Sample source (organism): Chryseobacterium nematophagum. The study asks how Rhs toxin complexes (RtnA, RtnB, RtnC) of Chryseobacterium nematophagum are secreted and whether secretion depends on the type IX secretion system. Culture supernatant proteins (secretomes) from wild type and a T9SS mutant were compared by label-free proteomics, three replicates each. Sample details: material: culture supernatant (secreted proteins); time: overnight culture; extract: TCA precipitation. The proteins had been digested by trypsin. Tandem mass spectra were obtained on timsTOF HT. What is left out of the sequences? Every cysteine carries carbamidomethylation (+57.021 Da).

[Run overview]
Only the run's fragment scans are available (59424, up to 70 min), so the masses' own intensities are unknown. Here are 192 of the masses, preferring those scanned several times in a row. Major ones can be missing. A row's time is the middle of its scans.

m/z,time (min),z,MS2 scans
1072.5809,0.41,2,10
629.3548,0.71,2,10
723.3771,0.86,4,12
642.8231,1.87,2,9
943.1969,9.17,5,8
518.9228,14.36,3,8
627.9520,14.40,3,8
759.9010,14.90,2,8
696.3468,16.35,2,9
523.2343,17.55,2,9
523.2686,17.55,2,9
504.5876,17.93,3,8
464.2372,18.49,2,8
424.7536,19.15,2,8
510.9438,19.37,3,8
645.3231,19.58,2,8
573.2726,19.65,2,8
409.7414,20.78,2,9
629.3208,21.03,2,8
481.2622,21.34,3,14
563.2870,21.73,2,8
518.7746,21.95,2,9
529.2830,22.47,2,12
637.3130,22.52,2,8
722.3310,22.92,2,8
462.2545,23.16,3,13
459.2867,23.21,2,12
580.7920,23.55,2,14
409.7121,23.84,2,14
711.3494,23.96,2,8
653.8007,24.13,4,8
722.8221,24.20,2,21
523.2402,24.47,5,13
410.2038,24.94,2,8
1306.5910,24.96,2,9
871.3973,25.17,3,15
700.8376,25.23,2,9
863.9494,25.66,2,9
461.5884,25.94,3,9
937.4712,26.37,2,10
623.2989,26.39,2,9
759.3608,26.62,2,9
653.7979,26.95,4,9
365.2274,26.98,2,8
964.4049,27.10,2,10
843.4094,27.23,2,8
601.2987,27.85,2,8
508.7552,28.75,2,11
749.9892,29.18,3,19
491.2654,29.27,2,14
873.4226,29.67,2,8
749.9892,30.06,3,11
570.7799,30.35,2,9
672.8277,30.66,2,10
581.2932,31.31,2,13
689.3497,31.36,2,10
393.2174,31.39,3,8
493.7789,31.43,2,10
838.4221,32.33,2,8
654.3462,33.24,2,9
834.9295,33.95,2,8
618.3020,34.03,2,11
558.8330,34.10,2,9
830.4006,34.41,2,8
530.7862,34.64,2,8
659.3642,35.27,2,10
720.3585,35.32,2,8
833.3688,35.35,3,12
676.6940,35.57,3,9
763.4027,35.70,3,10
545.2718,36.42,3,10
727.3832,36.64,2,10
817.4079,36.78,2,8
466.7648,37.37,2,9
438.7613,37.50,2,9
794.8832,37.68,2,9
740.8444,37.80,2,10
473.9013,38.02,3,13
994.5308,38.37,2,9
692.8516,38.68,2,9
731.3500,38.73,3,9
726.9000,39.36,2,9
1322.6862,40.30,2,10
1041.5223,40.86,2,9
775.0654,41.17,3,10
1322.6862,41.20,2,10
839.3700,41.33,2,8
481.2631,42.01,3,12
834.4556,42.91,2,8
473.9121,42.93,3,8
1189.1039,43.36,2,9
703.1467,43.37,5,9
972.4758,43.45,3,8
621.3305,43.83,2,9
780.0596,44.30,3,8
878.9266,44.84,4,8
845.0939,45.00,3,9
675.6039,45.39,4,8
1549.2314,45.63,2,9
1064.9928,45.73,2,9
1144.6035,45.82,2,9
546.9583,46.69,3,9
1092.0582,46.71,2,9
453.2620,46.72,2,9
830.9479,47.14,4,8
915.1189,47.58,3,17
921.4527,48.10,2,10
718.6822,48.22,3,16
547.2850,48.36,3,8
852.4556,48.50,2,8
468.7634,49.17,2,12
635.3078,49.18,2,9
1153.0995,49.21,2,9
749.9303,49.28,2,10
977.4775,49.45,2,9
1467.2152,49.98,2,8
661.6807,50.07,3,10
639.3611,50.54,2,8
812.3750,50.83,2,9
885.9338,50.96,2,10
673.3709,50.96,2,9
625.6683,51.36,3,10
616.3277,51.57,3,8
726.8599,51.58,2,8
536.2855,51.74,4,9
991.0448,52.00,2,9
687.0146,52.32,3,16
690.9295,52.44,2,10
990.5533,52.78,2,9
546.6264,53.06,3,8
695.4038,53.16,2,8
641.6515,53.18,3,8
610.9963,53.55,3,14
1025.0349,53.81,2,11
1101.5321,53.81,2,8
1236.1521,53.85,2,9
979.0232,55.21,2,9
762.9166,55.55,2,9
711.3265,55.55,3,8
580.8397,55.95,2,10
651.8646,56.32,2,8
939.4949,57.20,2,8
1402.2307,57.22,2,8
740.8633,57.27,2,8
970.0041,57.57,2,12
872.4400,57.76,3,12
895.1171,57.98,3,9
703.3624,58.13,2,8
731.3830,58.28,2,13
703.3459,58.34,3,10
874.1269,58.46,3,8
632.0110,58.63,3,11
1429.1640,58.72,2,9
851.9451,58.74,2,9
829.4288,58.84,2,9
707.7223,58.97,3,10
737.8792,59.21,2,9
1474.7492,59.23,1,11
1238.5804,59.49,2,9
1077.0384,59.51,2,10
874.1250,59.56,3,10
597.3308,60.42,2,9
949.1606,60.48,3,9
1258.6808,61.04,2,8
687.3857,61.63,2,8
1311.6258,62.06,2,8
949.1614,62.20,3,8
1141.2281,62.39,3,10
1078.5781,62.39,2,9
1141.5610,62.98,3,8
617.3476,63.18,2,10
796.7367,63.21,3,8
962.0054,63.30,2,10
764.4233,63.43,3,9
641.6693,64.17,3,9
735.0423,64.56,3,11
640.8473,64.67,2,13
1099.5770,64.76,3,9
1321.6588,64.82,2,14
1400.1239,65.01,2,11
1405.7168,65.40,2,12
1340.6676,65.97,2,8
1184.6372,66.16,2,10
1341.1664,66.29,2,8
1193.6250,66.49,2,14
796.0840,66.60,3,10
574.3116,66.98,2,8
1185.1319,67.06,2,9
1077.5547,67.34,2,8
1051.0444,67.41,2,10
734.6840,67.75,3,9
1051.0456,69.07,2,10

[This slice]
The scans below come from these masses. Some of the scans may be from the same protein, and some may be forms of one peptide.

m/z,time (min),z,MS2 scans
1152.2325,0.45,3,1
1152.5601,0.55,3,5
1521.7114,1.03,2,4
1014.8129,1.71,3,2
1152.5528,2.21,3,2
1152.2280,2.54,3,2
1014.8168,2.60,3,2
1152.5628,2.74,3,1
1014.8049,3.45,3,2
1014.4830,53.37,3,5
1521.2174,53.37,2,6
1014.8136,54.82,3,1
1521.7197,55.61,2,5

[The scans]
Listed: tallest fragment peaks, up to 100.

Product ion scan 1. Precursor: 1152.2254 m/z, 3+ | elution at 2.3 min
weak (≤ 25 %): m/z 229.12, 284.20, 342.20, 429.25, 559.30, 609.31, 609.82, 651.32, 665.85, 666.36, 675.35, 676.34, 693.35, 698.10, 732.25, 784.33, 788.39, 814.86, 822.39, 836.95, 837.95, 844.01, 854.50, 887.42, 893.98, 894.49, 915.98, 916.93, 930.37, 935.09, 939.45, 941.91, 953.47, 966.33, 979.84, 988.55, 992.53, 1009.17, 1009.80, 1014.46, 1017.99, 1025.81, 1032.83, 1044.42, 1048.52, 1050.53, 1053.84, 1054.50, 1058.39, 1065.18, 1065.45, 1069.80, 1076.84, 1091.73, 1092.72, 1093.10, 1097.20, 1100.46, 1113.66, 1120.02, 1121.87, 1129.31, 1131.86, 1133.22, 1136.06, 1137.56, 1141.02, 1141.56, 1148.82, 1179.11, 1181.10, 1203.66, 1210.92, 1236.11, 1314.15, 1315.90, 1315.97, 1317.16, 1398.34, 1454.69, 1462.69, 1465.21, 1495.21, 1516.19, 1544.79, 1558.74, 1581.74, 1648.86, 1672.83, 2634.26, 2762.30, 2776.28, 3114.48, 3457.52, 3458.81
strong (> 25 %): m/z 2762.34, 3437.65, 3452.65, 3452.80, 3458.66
Possible peptides:
* DLLSTYEYDGDNSPVIQGSALGALNGDEKWVK: 0.60
* other: 0.40
Source protein: Elongation factor Tu (tuf, A0A3M7L765), if the peptide is right
Peak labels: 229.12 (b2); 342.20 (b3); 675.35 (b6-H2O); 693.35 (b6); 822.39 (b7); 836.95 (y16++); 1100.46 (b9); 1317.16 (y25++); 1454.69 (y27-NH3++); 1544.79 (y15); 2634.26 (b26-NH3); 2762.34 (y26)

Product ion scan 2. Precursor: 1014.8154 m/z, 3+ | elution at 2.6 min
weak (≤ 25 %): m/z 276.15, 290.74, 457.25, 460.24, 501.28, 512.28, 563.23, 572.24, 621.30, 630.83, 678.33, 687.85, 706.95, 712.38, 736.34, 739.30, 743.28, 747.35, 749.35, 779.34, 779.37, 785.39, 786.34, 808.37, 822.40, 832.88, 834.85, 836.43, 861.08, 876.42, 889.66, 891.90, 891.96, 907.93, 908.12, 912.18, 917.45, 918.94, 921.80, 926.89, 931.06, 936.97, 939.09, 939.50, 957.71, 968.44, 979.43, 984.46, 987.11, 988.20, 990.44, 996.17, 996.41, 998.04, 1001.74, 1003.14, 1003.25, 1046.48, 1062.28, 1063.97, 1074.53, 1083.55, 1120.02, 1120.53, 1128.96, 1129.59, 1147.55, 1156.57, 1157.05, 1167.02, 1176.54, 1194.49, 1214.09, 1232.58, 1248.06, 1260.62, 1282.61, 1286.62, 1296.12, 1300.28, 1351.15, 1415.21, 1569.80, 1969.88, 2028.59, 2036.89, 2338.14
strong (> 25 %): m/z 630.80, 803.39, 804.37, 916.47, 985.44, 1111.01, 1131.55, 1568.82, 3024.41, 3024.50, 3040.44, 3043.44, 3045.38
Possible peptides:
* DLLSTYEYDGDNSPVIQ(deam)GSALGALNGDEK: 0.60
* DLLSTYEYDGDNSPVIQGSALGALN(deam)GDEK: 0.15
* DLLSTYEYDGDNSPVIQGSALGALNGDEK isolated at M+1: 0.05
* other: 0.20
Source protein: Elongation factor Tu (tuf, A0A3M7L765), if the peptide is right
Peak labels, assuming the first: 276.15 (y2); 630.80 (y13++); 678.33 (y14-H2O++); 785.39 (y16++); 786.34 (y8-NH3); 803.39 (y8); 804.37 (b7-H2O); 916.47 (y9); 985.44 (b8); 1074.53 (y11); 1111.01 (y22++); 1131.55 (y12); 1167.02 (y23-NH3++); 1248.06 (y24-H2O++); 1569.80 (y16)

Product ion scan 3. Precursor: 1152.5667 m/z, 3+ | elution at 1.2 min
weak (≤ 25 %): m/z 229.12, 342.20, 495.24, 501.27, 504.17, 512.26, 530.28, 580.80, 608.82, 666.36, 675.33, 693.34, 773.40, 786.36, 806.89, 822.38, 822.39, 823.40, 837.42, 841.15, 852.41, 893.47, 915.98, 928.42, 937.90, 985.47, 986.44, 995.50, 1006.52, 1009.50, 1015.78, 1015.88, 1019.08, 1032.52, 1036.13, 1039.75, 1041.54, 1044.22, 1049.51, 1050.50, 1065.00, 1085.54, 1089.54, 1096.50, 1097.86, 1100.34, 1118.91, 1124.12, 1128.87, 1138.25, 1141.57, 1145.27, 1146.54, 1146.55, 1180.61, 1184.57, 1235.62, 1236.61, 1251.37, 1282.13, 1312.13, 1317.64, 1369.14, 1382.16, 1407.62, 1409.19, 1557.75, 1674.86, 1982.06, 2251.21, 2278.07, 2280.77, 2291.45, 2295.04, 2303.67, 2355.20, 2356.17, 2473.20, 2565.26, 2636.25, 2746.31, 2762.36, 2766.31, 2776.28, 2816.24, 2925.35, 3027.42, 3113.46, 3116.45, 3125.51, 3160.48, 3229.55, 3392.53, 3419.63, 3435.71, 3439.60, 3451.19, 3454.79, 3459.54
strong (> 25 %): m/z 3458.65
Possible peptides:
* DLLSTYEYDGDNSPVIQGSALGALN(deam)GDEKWVK: 0.55
* DLLSTYEYDGDNSPVIQGSALGALNGDEKWVK isolated at M+1: 0.10
* DLLSTYEYDGDN(deam)SPVIQGSALGALNGDEKWVK: 0.05
* other: 0.30
Source protein: Elongation factor Tu (tuf, A0A3M7L765), if the peptide is right
Peak labels, assuming the first: 229.12 (b2); 342.20 (b3); 530.28 (b5); 580.80 (y10++); 675.33 (b6-H2O); 693.34 (b6); 773.40 (y15++); 822.39 (b7); 837.42 (y16++); 1141.57 (y22-NH3++); 1146.55 (parent-H2O+++); 1317.64 (y25++); 1382.16 (y26++); 1557.75 (y29++); 2278.07 (b22-H2O); 2356.17 (y23); 2746.31 (y26-NH3); 3027.42 (y28)

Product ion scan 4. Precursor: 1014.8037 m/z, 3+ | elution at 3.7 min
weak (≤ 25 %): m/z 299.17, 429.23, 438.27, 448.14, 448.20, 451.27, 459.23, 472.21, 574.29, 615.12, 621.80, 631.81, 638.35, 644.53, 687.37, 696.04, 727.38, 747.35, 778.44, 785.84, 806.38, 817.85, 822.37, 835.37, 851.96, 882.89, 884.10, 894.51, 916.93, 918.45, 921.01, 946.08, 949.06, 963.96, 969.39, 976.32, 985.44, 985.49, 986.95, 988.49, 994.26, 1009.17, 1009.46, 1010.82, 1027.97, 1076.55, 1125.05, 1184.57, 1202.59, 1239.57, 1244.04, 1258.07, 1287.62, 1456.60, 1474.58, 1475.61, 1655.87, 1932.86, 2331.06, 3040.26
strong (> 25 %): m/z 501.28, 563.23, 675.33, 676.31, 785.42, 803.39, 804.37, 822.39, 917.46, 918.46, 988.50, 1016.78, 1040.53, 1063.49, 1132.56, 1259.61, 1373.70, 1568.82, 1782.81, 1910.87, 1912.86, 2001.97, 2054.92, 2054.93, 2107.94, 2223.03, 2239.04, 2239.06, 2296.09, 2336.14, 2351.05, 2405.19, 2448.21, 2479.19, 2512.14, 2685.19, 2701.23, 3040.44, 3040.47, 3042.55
Possible peptides:
* DLLSTYEYDGDNSPVIQGSALGALN(deam)GDEK: 0.98
Source protein: Elongation factor Tu (tuf, A0A3M7L765)
Peak labels: 429.23 (b4); 438.27 (internal-PVIQ); 448.20 (y4); 459.23 (y9++); 563.23 (y5); 621.80 (y13-H2O++); 675.33 (b6-H2O); 676.31 (y6); 747.35 (y7); 785.42 (y16++); 804.37 (y8); 822.39 (b7); 917.46 (y9); 985.44 (b8); 988.50 (y10); 1132.56 (y12); 1373.70 (y14); 1456.60 (b13-NH3); 1782.81 (b16); 1910.87 (b17); 2054.92 (b19); 2107.94 (b20-H2O); 2239.04 (b21); 2296.09 (b22); 2701.23 (y26)

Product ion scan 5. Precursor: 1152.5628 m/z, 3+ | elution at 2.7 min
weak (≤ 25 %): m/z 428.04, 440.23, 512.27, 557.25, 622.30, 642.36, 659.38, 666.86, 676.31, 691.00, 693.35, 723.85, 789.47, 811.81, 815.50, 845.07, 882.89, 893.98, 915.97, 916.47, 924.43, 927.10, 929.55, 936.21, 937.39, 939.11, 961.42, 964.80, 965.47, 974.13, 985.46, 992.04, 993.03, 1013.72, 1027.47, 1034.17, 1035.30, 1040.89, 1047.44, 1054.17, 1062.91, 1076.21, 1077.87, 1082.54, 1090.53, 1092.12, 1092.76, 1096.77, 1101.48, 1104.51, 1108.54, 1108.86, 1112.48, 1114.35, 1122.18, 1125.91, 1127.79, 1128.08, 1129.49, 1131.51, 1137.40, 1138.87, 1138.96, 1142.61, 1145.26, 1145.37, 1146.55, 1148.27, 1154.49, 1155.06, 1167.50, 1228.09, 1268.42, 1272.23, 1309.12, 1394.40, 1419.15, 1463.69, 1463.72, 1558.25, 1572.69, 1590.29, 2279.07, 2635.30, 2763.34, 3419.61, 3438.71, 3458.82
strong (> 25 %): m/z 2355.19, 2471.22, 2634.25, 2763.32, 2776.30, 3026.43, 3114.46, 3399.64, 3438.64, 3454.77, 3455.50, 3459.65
Possible peptides:
* DLLSTYEYDGDNSPVIQGSALGALN(deam)GDEKWVK: 0.35
* DLLSTYEYDGDNSPVIQ(deam)GSALGALNGDEKWVK: 0.10
* other: 0.55
Same sequence; the site is what is uncertain.
Source protein: Elongation factor Tu (tuf, A0A3M7L765), if the peptide is right
Peak labels, assuming the first: 512.27 (b5-H2O); 693.35 (b6); 893.98 (y17++); 985.46 (b8); 992.04 (y19++); 1146.55 (parent-H2O+++); 1309.12 (y25-NH3++); 1463.69 (y27++); 2279.07 (b22-NH3); 2471.22 (y24); 2634.25 (y25); 2763.32 (y26); 3114.46 (y29)

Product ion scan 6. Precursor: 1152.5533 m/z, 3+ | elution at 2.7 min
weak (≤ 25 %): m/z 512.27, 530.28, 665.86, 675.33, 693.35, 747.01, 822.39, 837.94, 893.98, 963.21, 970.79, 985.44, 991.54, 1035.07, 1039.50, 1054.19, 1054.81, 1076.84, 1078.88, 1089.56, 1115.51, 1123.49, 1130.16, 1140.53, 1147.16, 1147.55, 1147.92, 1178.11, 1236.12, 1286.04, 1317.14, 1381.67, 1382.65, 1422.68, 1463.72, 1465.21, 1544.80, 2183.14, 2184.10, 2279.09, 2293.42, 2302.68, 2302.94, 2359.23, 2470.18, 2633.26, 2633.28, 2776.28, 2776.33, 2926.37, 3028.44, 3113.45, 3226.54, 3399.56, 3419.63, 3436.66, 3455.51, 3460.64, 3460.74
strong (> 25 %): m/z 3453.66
Possible peptides:
* DLLSTYEYDGDNSPVIQGSALGALNGDEKWVK isolated at M+1: 0.90
Source protein: Elongation factor Tu (tuf, A0A3M7L765)
Peak labels: 512.27 (b5-H2O); 530.28 (b5); 675.33 (b6-H2O); 693.35 (b6); 822.39 (b7); 985.44 (b8); 991.54 (y19++); 1035.07 (y20++); 1178.11 (y23++); 1317.14 (y25++); 1381.67 (y26++); 1544.80 (y15); 2183.14 (y21); 2470.18 (y24); 2633.26 (b26-H2O); 2633.28 (y25); 3113.45 (y29); 3226.54 (y30)

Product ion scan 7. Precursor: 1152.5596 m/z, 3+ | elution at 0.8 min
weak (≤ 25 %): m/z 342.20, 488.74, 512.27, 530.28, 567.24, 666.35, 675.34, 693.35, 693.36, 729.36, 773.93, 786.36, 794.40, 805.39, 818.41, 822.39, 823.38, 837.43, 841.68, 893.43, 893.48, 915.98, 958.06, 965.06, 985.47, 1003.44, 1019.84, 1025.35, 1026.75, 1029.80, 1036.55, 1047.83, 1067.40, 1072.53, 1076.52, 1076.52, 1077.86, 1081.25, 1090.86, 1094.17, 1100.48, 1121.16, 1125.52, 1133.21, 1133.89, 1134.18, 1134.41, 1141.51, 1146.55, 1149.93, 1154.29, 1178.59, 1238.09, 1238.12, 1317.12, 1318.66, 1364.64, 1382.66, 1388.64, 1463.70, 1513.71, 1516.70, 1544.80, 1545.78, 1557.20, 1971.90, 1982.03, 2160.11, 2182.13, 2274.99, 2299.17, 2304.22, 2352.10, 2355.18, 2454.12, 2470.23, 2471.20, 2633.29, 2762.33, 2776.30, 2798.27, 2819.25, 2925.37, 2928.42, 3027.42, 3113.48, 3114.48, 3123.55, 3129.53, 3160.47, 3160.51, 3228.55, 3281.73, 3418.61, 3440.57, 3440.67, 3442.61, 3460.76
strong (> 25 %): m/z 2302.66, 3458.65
Possible peptides:
* DLLSTYEYDGDNSPVIQGSALGALN(deam)GDEKWVK: 0.75
* DLLSTYEYDGDN(deam)SPVIQGSALGALNGDEKWVK: 0.05
* other: 0.20
Same sequence; the site is what is uncertain.
Source protein: Elongation factor Tu (tuf, A0A3M7L765), if the peptide is right
Peak labels, assuming the first: 342.20 (b3); 488.74 (y8++); 512.27 (b5-H2O); 530.28 (b5); 675.34 (b6-H2O); 693.35 (b6); 794.40 (a7); 822.39 (b7); 837.43 (y16++); 985.47 (b8); 1072.53 (y9-NH3); 1076.52 (y30+++); 1100.48 (b9); 1146.55 (parent-H2O+++); 1178.59 (y23++); 1463.70 (y27++); 1545.78 (y15); 2299.17 (y22); 2471.20 (y24); 3027.42 (y28); 3114.48 (y29)

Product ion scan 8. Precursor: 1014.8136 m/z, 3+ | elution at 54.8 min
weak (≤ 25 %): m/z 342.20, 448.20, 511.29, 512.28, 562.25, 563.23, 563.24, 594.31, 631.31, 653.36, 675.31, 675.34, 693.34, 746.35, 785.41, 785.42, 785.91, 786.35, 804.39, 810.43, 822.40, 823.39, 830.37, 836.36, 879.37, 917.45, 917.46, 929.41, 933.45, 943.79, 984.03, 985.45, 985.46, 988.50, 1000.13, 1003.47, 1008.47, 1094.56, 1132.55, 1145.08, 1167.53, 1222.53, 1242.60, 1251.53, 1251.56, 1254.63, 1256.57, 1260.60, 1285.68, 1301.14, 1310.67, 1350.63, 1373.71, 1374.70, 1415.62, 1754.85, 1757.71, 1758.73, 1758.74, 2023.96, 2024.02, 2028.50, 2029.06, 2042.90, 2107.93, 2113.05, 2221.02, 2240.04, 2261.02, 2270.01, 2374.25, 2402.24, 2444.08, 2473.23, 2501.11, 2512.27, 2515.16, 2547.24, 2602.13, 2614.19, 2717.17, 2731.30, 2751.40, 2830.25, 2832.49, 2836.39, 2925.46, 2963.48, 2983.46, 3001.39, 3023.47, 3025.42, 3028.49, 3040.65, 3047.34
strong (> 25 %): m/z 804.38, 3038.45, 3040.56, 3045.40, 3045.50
The same precursor as scan 4, but 51 min later. Shared peaks include that scan's y4, y5, y8, y9, y10, y12, y14 and y16++.
Possible peptides:
* DLLSTYEYDGDNSPVIQGSALGALN(deam)GDEK: 0.95
Source protein: Elongation factor Tu (tuf, A0A3M7L765)
Peak labels: 342.20 (b3); 448.20 (y4); 512.28 (b5-H2O); 563.23 (y5); 675.34 (b6-H2O); 693.34 (b6); 785.41 (y16++); 785.91 (y16++ iso1); 786.35 (y8-H2O); 804.38 (y8); 822.40 (b7); 917.46 (y9); 985.45 (b8); 988.50 (y10); 1132.55 (y12); 1242.60 (y13-H2O); 1260.60 (y13); 1373.71 (y14); 2107.93 (b20-H2O); 2221.02 (y22); 2614.19 (y25)

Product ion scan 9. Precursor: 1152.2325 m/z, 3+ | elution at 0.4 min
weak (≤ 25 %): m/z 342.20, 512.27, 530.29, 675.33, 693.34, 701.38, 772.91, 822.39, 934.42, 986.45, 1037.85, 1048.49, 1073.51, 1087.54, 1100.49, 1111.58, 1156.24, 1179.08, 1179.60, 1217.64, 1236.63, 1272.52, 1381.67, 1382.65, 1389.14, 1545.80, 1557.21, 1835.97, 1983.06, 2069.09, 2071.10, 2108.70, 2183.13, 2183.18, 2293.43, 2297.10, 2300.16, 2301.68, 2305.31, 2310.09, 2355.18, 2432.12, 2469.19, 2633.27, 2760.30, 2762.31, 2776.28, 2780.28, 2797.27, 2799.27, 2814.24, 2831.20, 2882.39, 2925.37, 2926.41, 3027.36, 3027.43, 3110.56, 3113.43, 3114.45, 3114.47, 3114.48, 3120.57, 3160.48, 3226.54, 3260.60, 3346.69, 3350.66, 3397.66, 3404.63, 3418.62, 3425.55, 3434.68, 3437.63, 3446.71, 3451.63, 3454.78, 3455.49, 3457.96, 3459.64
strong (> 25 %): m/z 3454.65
Compared with scan 8, the neutral mass is about 412.26 Da heavier. Recurring here: that scan's b3, b6 and b7. Shifted by that mass: scan 8's y22 to 2633.27 (y25 here).
Possible peptides:
* DLLSTYEYDGDNSPVIQGSALGALNGDEKWVK: 0.90
Source protein: Elongation factor Tu (tuf, A0A3M7L765)
Peak labels: 342.20 (b3); 512.27 (b5-H2O); 530.29 (b5); 675.33 (b6-H2O); 693.34 (b6); 772.91 (y15++); 822.39 (b7); 1100.49 (b9); 1272.52 (b11); 1381.67 (y26++); 1557.21 (y29++); 2069.09 (y20); 2183.13 (y21); 2355.18 (y23); 2633.27 (y25); 2762.31 (y26); 2925.37 (y27); 3113.43 (y29); 3114.45 (y29 iso1); 3226.54 (y30); 3454.65 (parent)

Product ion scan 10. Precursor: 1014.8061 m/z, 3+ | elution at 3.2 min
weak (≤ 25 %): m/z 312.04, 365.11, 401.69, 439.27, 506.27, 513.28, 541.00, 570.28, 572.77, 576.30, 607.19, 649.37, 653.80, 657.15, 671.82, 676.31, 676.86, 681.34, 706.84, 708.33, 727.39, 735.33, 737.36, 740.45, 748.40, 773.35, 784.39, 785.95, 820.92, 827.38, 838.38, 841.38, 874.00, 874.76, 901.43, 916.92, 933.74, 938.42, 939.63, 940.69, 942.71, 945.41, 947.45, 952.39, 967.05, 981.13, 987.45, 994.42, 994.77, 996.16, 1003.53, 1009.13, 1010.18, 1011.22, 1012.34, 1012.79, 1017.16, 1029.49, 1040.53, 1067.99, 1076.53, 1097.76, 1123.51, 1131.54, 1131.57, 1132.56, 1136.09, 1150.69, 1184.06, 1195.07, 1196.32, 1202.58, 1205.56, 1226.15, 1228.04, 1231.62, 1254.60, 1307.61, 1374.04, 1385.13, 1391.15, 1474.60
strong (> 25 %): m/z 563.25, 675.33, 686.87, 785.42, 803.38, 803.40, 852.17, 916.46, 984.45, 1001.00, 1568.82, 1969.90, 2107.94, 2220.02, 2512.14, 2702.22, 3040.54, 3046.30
Possible peptides:
* DLLSTYEYDGDN(deam)SPVIQGSALGALNGDEK: 0.40
* DLLSTYEYDGDNSPVIQ(deam)GSALGALNGDEK: 0.15
* other: 0.45
Same sequence; the site is what is uncertain.
Source protein: Elongation factor Tu (tuf, A0A3M7L765), if the peptide is right
Peak labels, assuming the first: 675.33 (y6); 686.87 (y14++); 727.39 (y15-H2O++); 803.40 (y8); 916.46 (y9); 1009.13 (parent-NH3+++); 1029.49 (y21++); 1131.57 (y12); 1307.61 (y25++); 1474.60 (b13); 1568.82 (y16)

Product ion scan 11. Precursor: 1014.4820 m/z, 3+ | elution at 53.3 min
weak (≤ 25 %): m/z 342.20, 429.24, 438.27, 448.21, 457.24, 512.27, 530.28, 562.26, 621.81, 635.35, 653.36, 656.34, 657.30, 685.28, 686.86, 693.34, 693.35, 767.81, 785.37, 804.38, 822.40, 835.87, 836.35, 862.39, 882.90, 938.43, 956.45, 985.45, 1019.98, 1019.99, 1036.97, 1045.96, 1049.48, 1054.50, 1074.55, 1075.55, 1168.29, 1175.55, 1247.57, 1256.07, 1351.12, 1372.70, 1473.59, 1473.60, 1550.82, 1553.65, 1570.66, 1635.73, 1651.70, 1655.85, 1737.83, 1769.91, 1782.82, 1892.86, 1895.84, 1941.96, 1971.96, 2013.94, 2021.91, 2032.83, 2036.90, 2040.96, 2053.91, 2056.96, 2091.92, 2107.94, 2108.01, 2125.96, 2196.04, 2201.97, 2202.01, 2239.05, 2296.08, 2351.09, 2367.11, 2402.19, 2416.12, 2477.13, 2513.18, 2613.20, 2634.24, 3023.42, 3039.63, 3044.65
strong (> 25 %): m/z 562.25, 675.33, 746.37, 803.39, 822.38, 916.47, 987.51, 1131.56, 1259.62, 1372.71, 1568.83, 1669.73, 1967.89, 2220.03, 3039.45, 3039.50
Compared with scan 4, the neutral mass is about 0.97 Da lighter. Shared peaks include that scan's b4, b7, b8, b16, b21, b22 and y4. Shifted by that mass: that scan's y7 to 746.37, y8 to 803.39, y14 to 1372.71.
Possible peptides:
* DLLSTYEYDGDNSPVIQGSALGALNGDEK: 0.99
Source protein: Elongation factor Tu (tuf, A0A3M7L765)
Peak labels: 342.20 (b3); 429.24 (b4); 438.27 (internal-PVIQ); 448.21 (y4); 512.27 (b5-H2O); 530.28 (b5); 562.25 (y5); 621.81 (y13-NH3++); 675.33 (y6); 686.86 (y14++); 693.34 (b6); 746.37 (y7); 803.39 (y8); 804.38 (b7-H2O); 822.38 (b7); 916.47 (y9); 985.45 (b8); 987.51 (y10); 1019.99 (y21-H2O++); 1074.55 (y11); 1075.55 (y11 iso1); 1131.56 (y12); 1247.57 (y24-H2O++); 1259.62 (y13); 1372.71 (y14); 1473.60 (b13); 1550.82 (y16-H2O); 1553.65 (b14-NH3); 1568.83 (y16); 1570.66 (b14); 1651.70 (b15-H2O); 1655.85 (y17); 1669.73 (b15); 1769.91 (y18); 1782.82 (b16); 1892.86 (b17-H2O); 1941.96 (y20); 1967.89 (b18); 2036.90 (b19-H2O); 2056.96 (y21); 2107.94 (b20-H2O); 2125.96 (b20); 2202.01 (y22-H2O); 2220.03 (y22); 2239.05 (b21); 2296.08 (b22); 2367.11 (b23); 2613.20 (y25); 2634.24 (b26-NH3)

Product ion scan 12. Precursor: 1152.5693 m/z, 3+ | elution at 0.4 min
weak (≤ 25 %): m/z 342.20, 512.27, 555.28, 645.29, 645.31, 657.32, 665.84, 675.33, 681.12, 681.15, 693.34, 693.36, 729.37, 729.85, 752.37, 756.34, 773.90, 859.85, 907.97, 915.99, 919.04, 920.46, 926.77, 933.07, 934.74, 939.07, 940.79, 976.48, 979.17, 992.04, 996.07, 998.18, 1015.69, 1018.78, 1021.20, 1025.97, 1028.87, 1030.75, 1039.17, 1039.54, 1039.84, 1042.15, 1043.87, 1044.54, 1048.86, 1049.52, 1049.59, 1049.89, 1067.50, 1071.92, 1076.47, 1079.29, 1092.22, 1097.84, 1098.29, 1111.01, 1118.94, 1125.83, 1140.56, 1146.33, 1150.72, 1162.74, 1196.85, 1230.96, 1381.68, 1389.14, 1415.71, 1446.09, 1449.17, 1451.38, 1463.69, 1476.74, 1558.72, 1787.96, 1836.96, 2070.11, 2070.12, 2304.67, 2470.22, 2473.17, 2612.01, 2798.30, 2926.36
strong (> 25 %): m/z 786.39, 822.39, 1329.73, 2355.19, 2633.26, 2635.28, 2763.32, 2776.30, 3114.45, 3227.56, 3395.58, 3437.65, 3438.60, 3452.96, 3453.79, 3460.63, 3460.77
Relative to scan 9, this peptide measures about 1.01 Da heavier. Recurring here: that scan's b3, b6 and b7. Shifted by that mass: that scan's y20 to 2070.11, y26 to 2763.32, y27 to 2926.36, y29 to 3114.45, y30 to 3227.56.
Possible peptides:
* DLLSTYEYDGDNSPVIQGSALGALN(deam)GDEKWVK: 0.55
* other: 0.45
Source protein: Elongation factor Tu (tuf, A0A3M7L765), if the peptide is right
Peak labels: 342.20 (b3); 512.27 (b5-H2O); 675.33 (b6-H2O); 693.34 (b6); 822.39 (b7); 976.48 (y8); 992.04 (y19++); 1463.69 (y27++); 2070.11 (y20); 2763.32 (y26); 2926.36 (y27); 3114.45 (y29); 3227.56 (y30)

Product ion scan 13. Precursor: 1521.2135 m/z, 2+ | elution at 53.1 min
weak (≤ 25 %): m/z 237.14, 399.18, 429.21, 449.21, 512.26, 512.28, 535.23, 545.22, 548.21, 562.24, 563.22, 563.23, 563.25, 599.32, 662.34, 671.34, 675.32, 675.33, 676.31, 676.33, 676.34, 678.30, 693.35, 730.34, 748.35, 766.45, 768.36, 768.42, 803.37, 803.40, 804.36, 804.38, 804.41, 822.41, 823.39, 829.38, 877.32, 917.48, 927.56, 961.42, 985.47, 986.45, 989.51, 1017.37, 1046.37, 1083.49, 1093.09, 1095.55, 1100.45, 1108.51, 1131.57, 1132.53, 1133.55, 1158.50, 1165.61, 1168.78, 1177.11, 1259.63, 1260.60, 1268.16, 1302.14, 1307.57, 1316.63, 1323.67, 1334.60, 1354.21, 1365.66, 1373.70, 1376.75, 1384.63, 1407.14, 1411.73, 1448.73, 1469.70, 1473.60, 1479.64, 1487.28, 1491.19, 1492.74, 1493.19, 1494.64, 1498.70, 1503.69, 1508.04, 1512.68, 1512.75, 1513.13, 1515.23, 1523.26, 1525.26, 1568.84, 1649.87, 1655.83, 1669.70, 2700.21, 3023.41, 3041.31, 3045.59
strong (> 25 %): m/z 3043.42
Same neutral mass as scan 11, at another charge and at about the same time. Recurring here: that scan's b15, y5, y6, y8, y12, y13, y16 and y17.
Possible peptides:
* DLLSTYEYDGDNSPVIQGSALGALNGDEK: 0.90
Source protein: Elongation factor Tu (tuf, A0A3M7L765)
Peak labels: 512.26 (b5-H2O); 545.22 (y5-NH3); 562.24 (y5); 675.33 (y6); 693.35 (b6); 803.40 (y8); 804.38 (b7-H2O); 985.47 (b8); 1131.57 (y12); 1259.63 (y13); 1407.14 (y27++); 1473.60 (b13); 1512.68 (parent-NH3++); 1568.84 (y16); 1655.83 (y17); 1669.70 (b15); 2700.21 (y26)

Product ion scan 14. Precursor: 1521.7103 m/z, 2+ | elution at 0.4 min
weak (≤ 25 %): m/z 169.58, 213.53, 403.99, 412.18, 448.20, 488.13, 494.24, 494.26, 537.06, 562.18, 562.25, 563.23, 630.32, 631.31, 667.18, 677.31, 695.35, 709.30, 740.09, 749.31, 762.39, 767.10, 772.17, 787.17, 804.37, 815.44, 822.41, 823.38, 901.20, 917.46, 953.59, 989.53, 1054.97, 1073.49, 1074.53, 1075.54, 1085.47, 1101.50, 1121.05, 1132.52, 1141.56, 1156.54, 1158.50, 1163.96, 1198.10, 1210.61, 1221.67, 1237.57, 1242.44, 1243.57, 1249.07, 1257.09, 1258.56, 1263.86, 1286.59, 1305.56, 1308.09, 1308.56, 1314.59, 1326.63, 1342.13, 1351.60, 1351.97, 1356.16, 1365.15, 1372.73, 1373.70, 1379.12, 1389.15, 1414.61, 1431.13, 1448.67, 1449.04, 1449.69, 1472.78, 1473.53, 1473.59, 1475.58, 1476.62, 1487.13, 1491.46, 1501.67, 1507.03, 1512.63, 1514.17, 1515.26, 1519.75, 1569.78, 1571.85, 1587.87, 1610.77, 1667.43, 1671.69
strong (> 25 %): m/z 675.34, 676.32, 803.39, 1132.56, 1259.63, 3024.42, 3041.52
The same neutral mass as scan 8, at another charge, but 54 min earlier. The peaks in common include scan 8's b7, y4, y5, y8, y9, y12 and y14.
Possible peptides:
* DLLSTYEYDGDNSPVIQGSALGALN(deam)GDEK: 0.85
* other: 0.15
Source protein: Elongation factor Tu (tuf, A0A3M7L765)
Peak labels: 448.20 (y4); 563.23 (y5); 675.34 (b6-H2O); 676.32 (y6); 804.37 (y8); 822.41 (b7); 917.46 (y9); 1075.54 (y11); 1132.56 (y12); 1243.57 (y13-NH3); 1257.09 (y24++); 1342.13 (y26-H2O++); 1373.70 (y14); 1472.78 (y15); 1473.59 (b13)

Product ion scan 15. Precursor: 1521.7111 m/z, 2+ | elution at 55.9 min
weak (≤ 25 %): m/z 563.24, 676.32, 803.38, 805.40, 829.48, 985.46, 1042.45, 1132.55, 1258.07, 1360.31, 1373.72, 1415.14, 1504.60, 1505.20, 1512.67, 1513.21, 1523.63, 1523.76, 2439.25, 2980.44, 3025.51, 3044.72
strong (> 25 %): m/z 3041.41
Same neutral mass as scan 4, in a different charge state, but 52 min later. Recurring here: that scan's b8, y6 and y12.
Possible peptides:
* DLLSTYEYDGDNSPVIQGSALGALN(deam)GDEK: 0.55
* other: 0.45
Source protein: Elongation factor Tu (tuf, A0A3M7L765), if the peptide is right
Peak labels: 676.32 (y6); 985.46 (b8); 1132.55 (y12); 1512.67 (parent-H2O++); 1513.21 (parent-NH3++)

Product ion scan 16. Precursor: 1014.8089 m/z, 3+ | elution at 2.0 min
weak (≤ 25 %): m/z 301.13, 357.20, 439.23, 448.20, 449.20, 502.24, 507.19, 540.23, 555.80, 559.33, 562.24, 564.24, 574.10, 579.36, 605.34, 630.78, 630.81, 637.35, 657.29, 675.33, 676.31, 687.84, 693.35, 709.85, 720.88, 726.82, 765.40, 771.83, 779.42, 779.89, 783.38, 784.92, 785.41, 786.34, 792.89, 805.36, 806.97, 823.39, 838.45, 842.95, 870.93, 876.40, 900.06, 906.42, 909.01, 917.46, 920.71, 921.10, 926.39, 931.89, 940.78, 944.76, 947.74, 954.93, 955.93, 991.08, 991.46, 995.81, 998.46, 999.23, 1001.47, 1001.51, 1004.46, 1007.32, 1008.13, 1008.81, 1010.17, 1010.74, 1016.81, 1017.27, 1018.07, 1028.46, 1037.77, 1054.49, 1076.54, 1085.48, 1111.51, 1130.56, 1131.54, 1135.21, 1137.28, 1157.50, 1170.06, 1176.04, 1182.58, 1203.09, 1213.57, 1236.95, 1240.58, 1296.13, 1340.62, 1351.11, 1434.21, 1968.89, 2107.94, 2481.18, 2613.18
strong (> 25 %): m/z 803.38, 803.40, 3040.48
Possible peptides: unassigned

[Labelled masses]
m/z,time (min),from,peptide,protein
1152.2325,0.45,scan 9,DLLSTYEYDGDNSPVIQGSALGALNGDEKWVK,tuf
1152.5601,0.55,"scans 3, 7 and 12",DLLSTYEYDGDNSPVIQGSALGALN(deam)GDEKWVK (uncertain),"tuf, if the peptide is right"
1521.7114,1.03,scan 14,DLLSTYEYDGDNSPVIQGSALGALN(deam)GDEK,tuf
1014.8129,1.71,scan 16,unknown,-
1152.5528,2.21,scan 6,DLLSTYEYDGDNSPVIQGSALGALNGDEKWVK isolated at M+1,tuf
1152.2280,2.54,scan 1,DLLSTYEYDGDNSPVIQGSALGALNGDEKWVK (uncertain),"tuf, if the peptide is right"
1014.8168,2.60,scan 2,DLLSTYEYDGDNSPVIQ(deam)GSALGALNGDEK (uncertain),"tuf, if the peptide is right"
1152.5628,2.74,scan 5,DLLSTYEYDGDNSPVIQGSALGALN(deam)GDEKWVK (only a guess),"tuf, if the peptide is right"
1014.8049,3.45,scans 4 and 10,DLLSTYEYDGDNSPVIQGSALGALN(deam)GDEK,tuf
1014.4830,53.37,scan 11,DLLSTYEYDGDNSPVIQGSALGALNGDEK,tuf
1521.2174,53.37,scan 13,DLLSTYEYDGDNSPVIQGSALGALNGDEK,tuf
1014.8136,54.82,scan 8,DLLSTYEYDGDNSPVIQGSALGALN(deam)GDEK,tuf
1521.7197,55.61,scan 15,DLLSTYEYDGDNSPVIQGSALGALN(deam)GDEK (uncertain),"tuf, if the peptide is right"

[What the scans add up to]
- Scans 4, 6, 8, 9, 11, 13 and 14: 2 peptides of Elongation factor Tu (tuf, A0A3M7L765). These scans cover residues 156-187 of its 395 residues. Scans 1, 2, 3, 5, 7, 10, 12 and 15 may belong here too.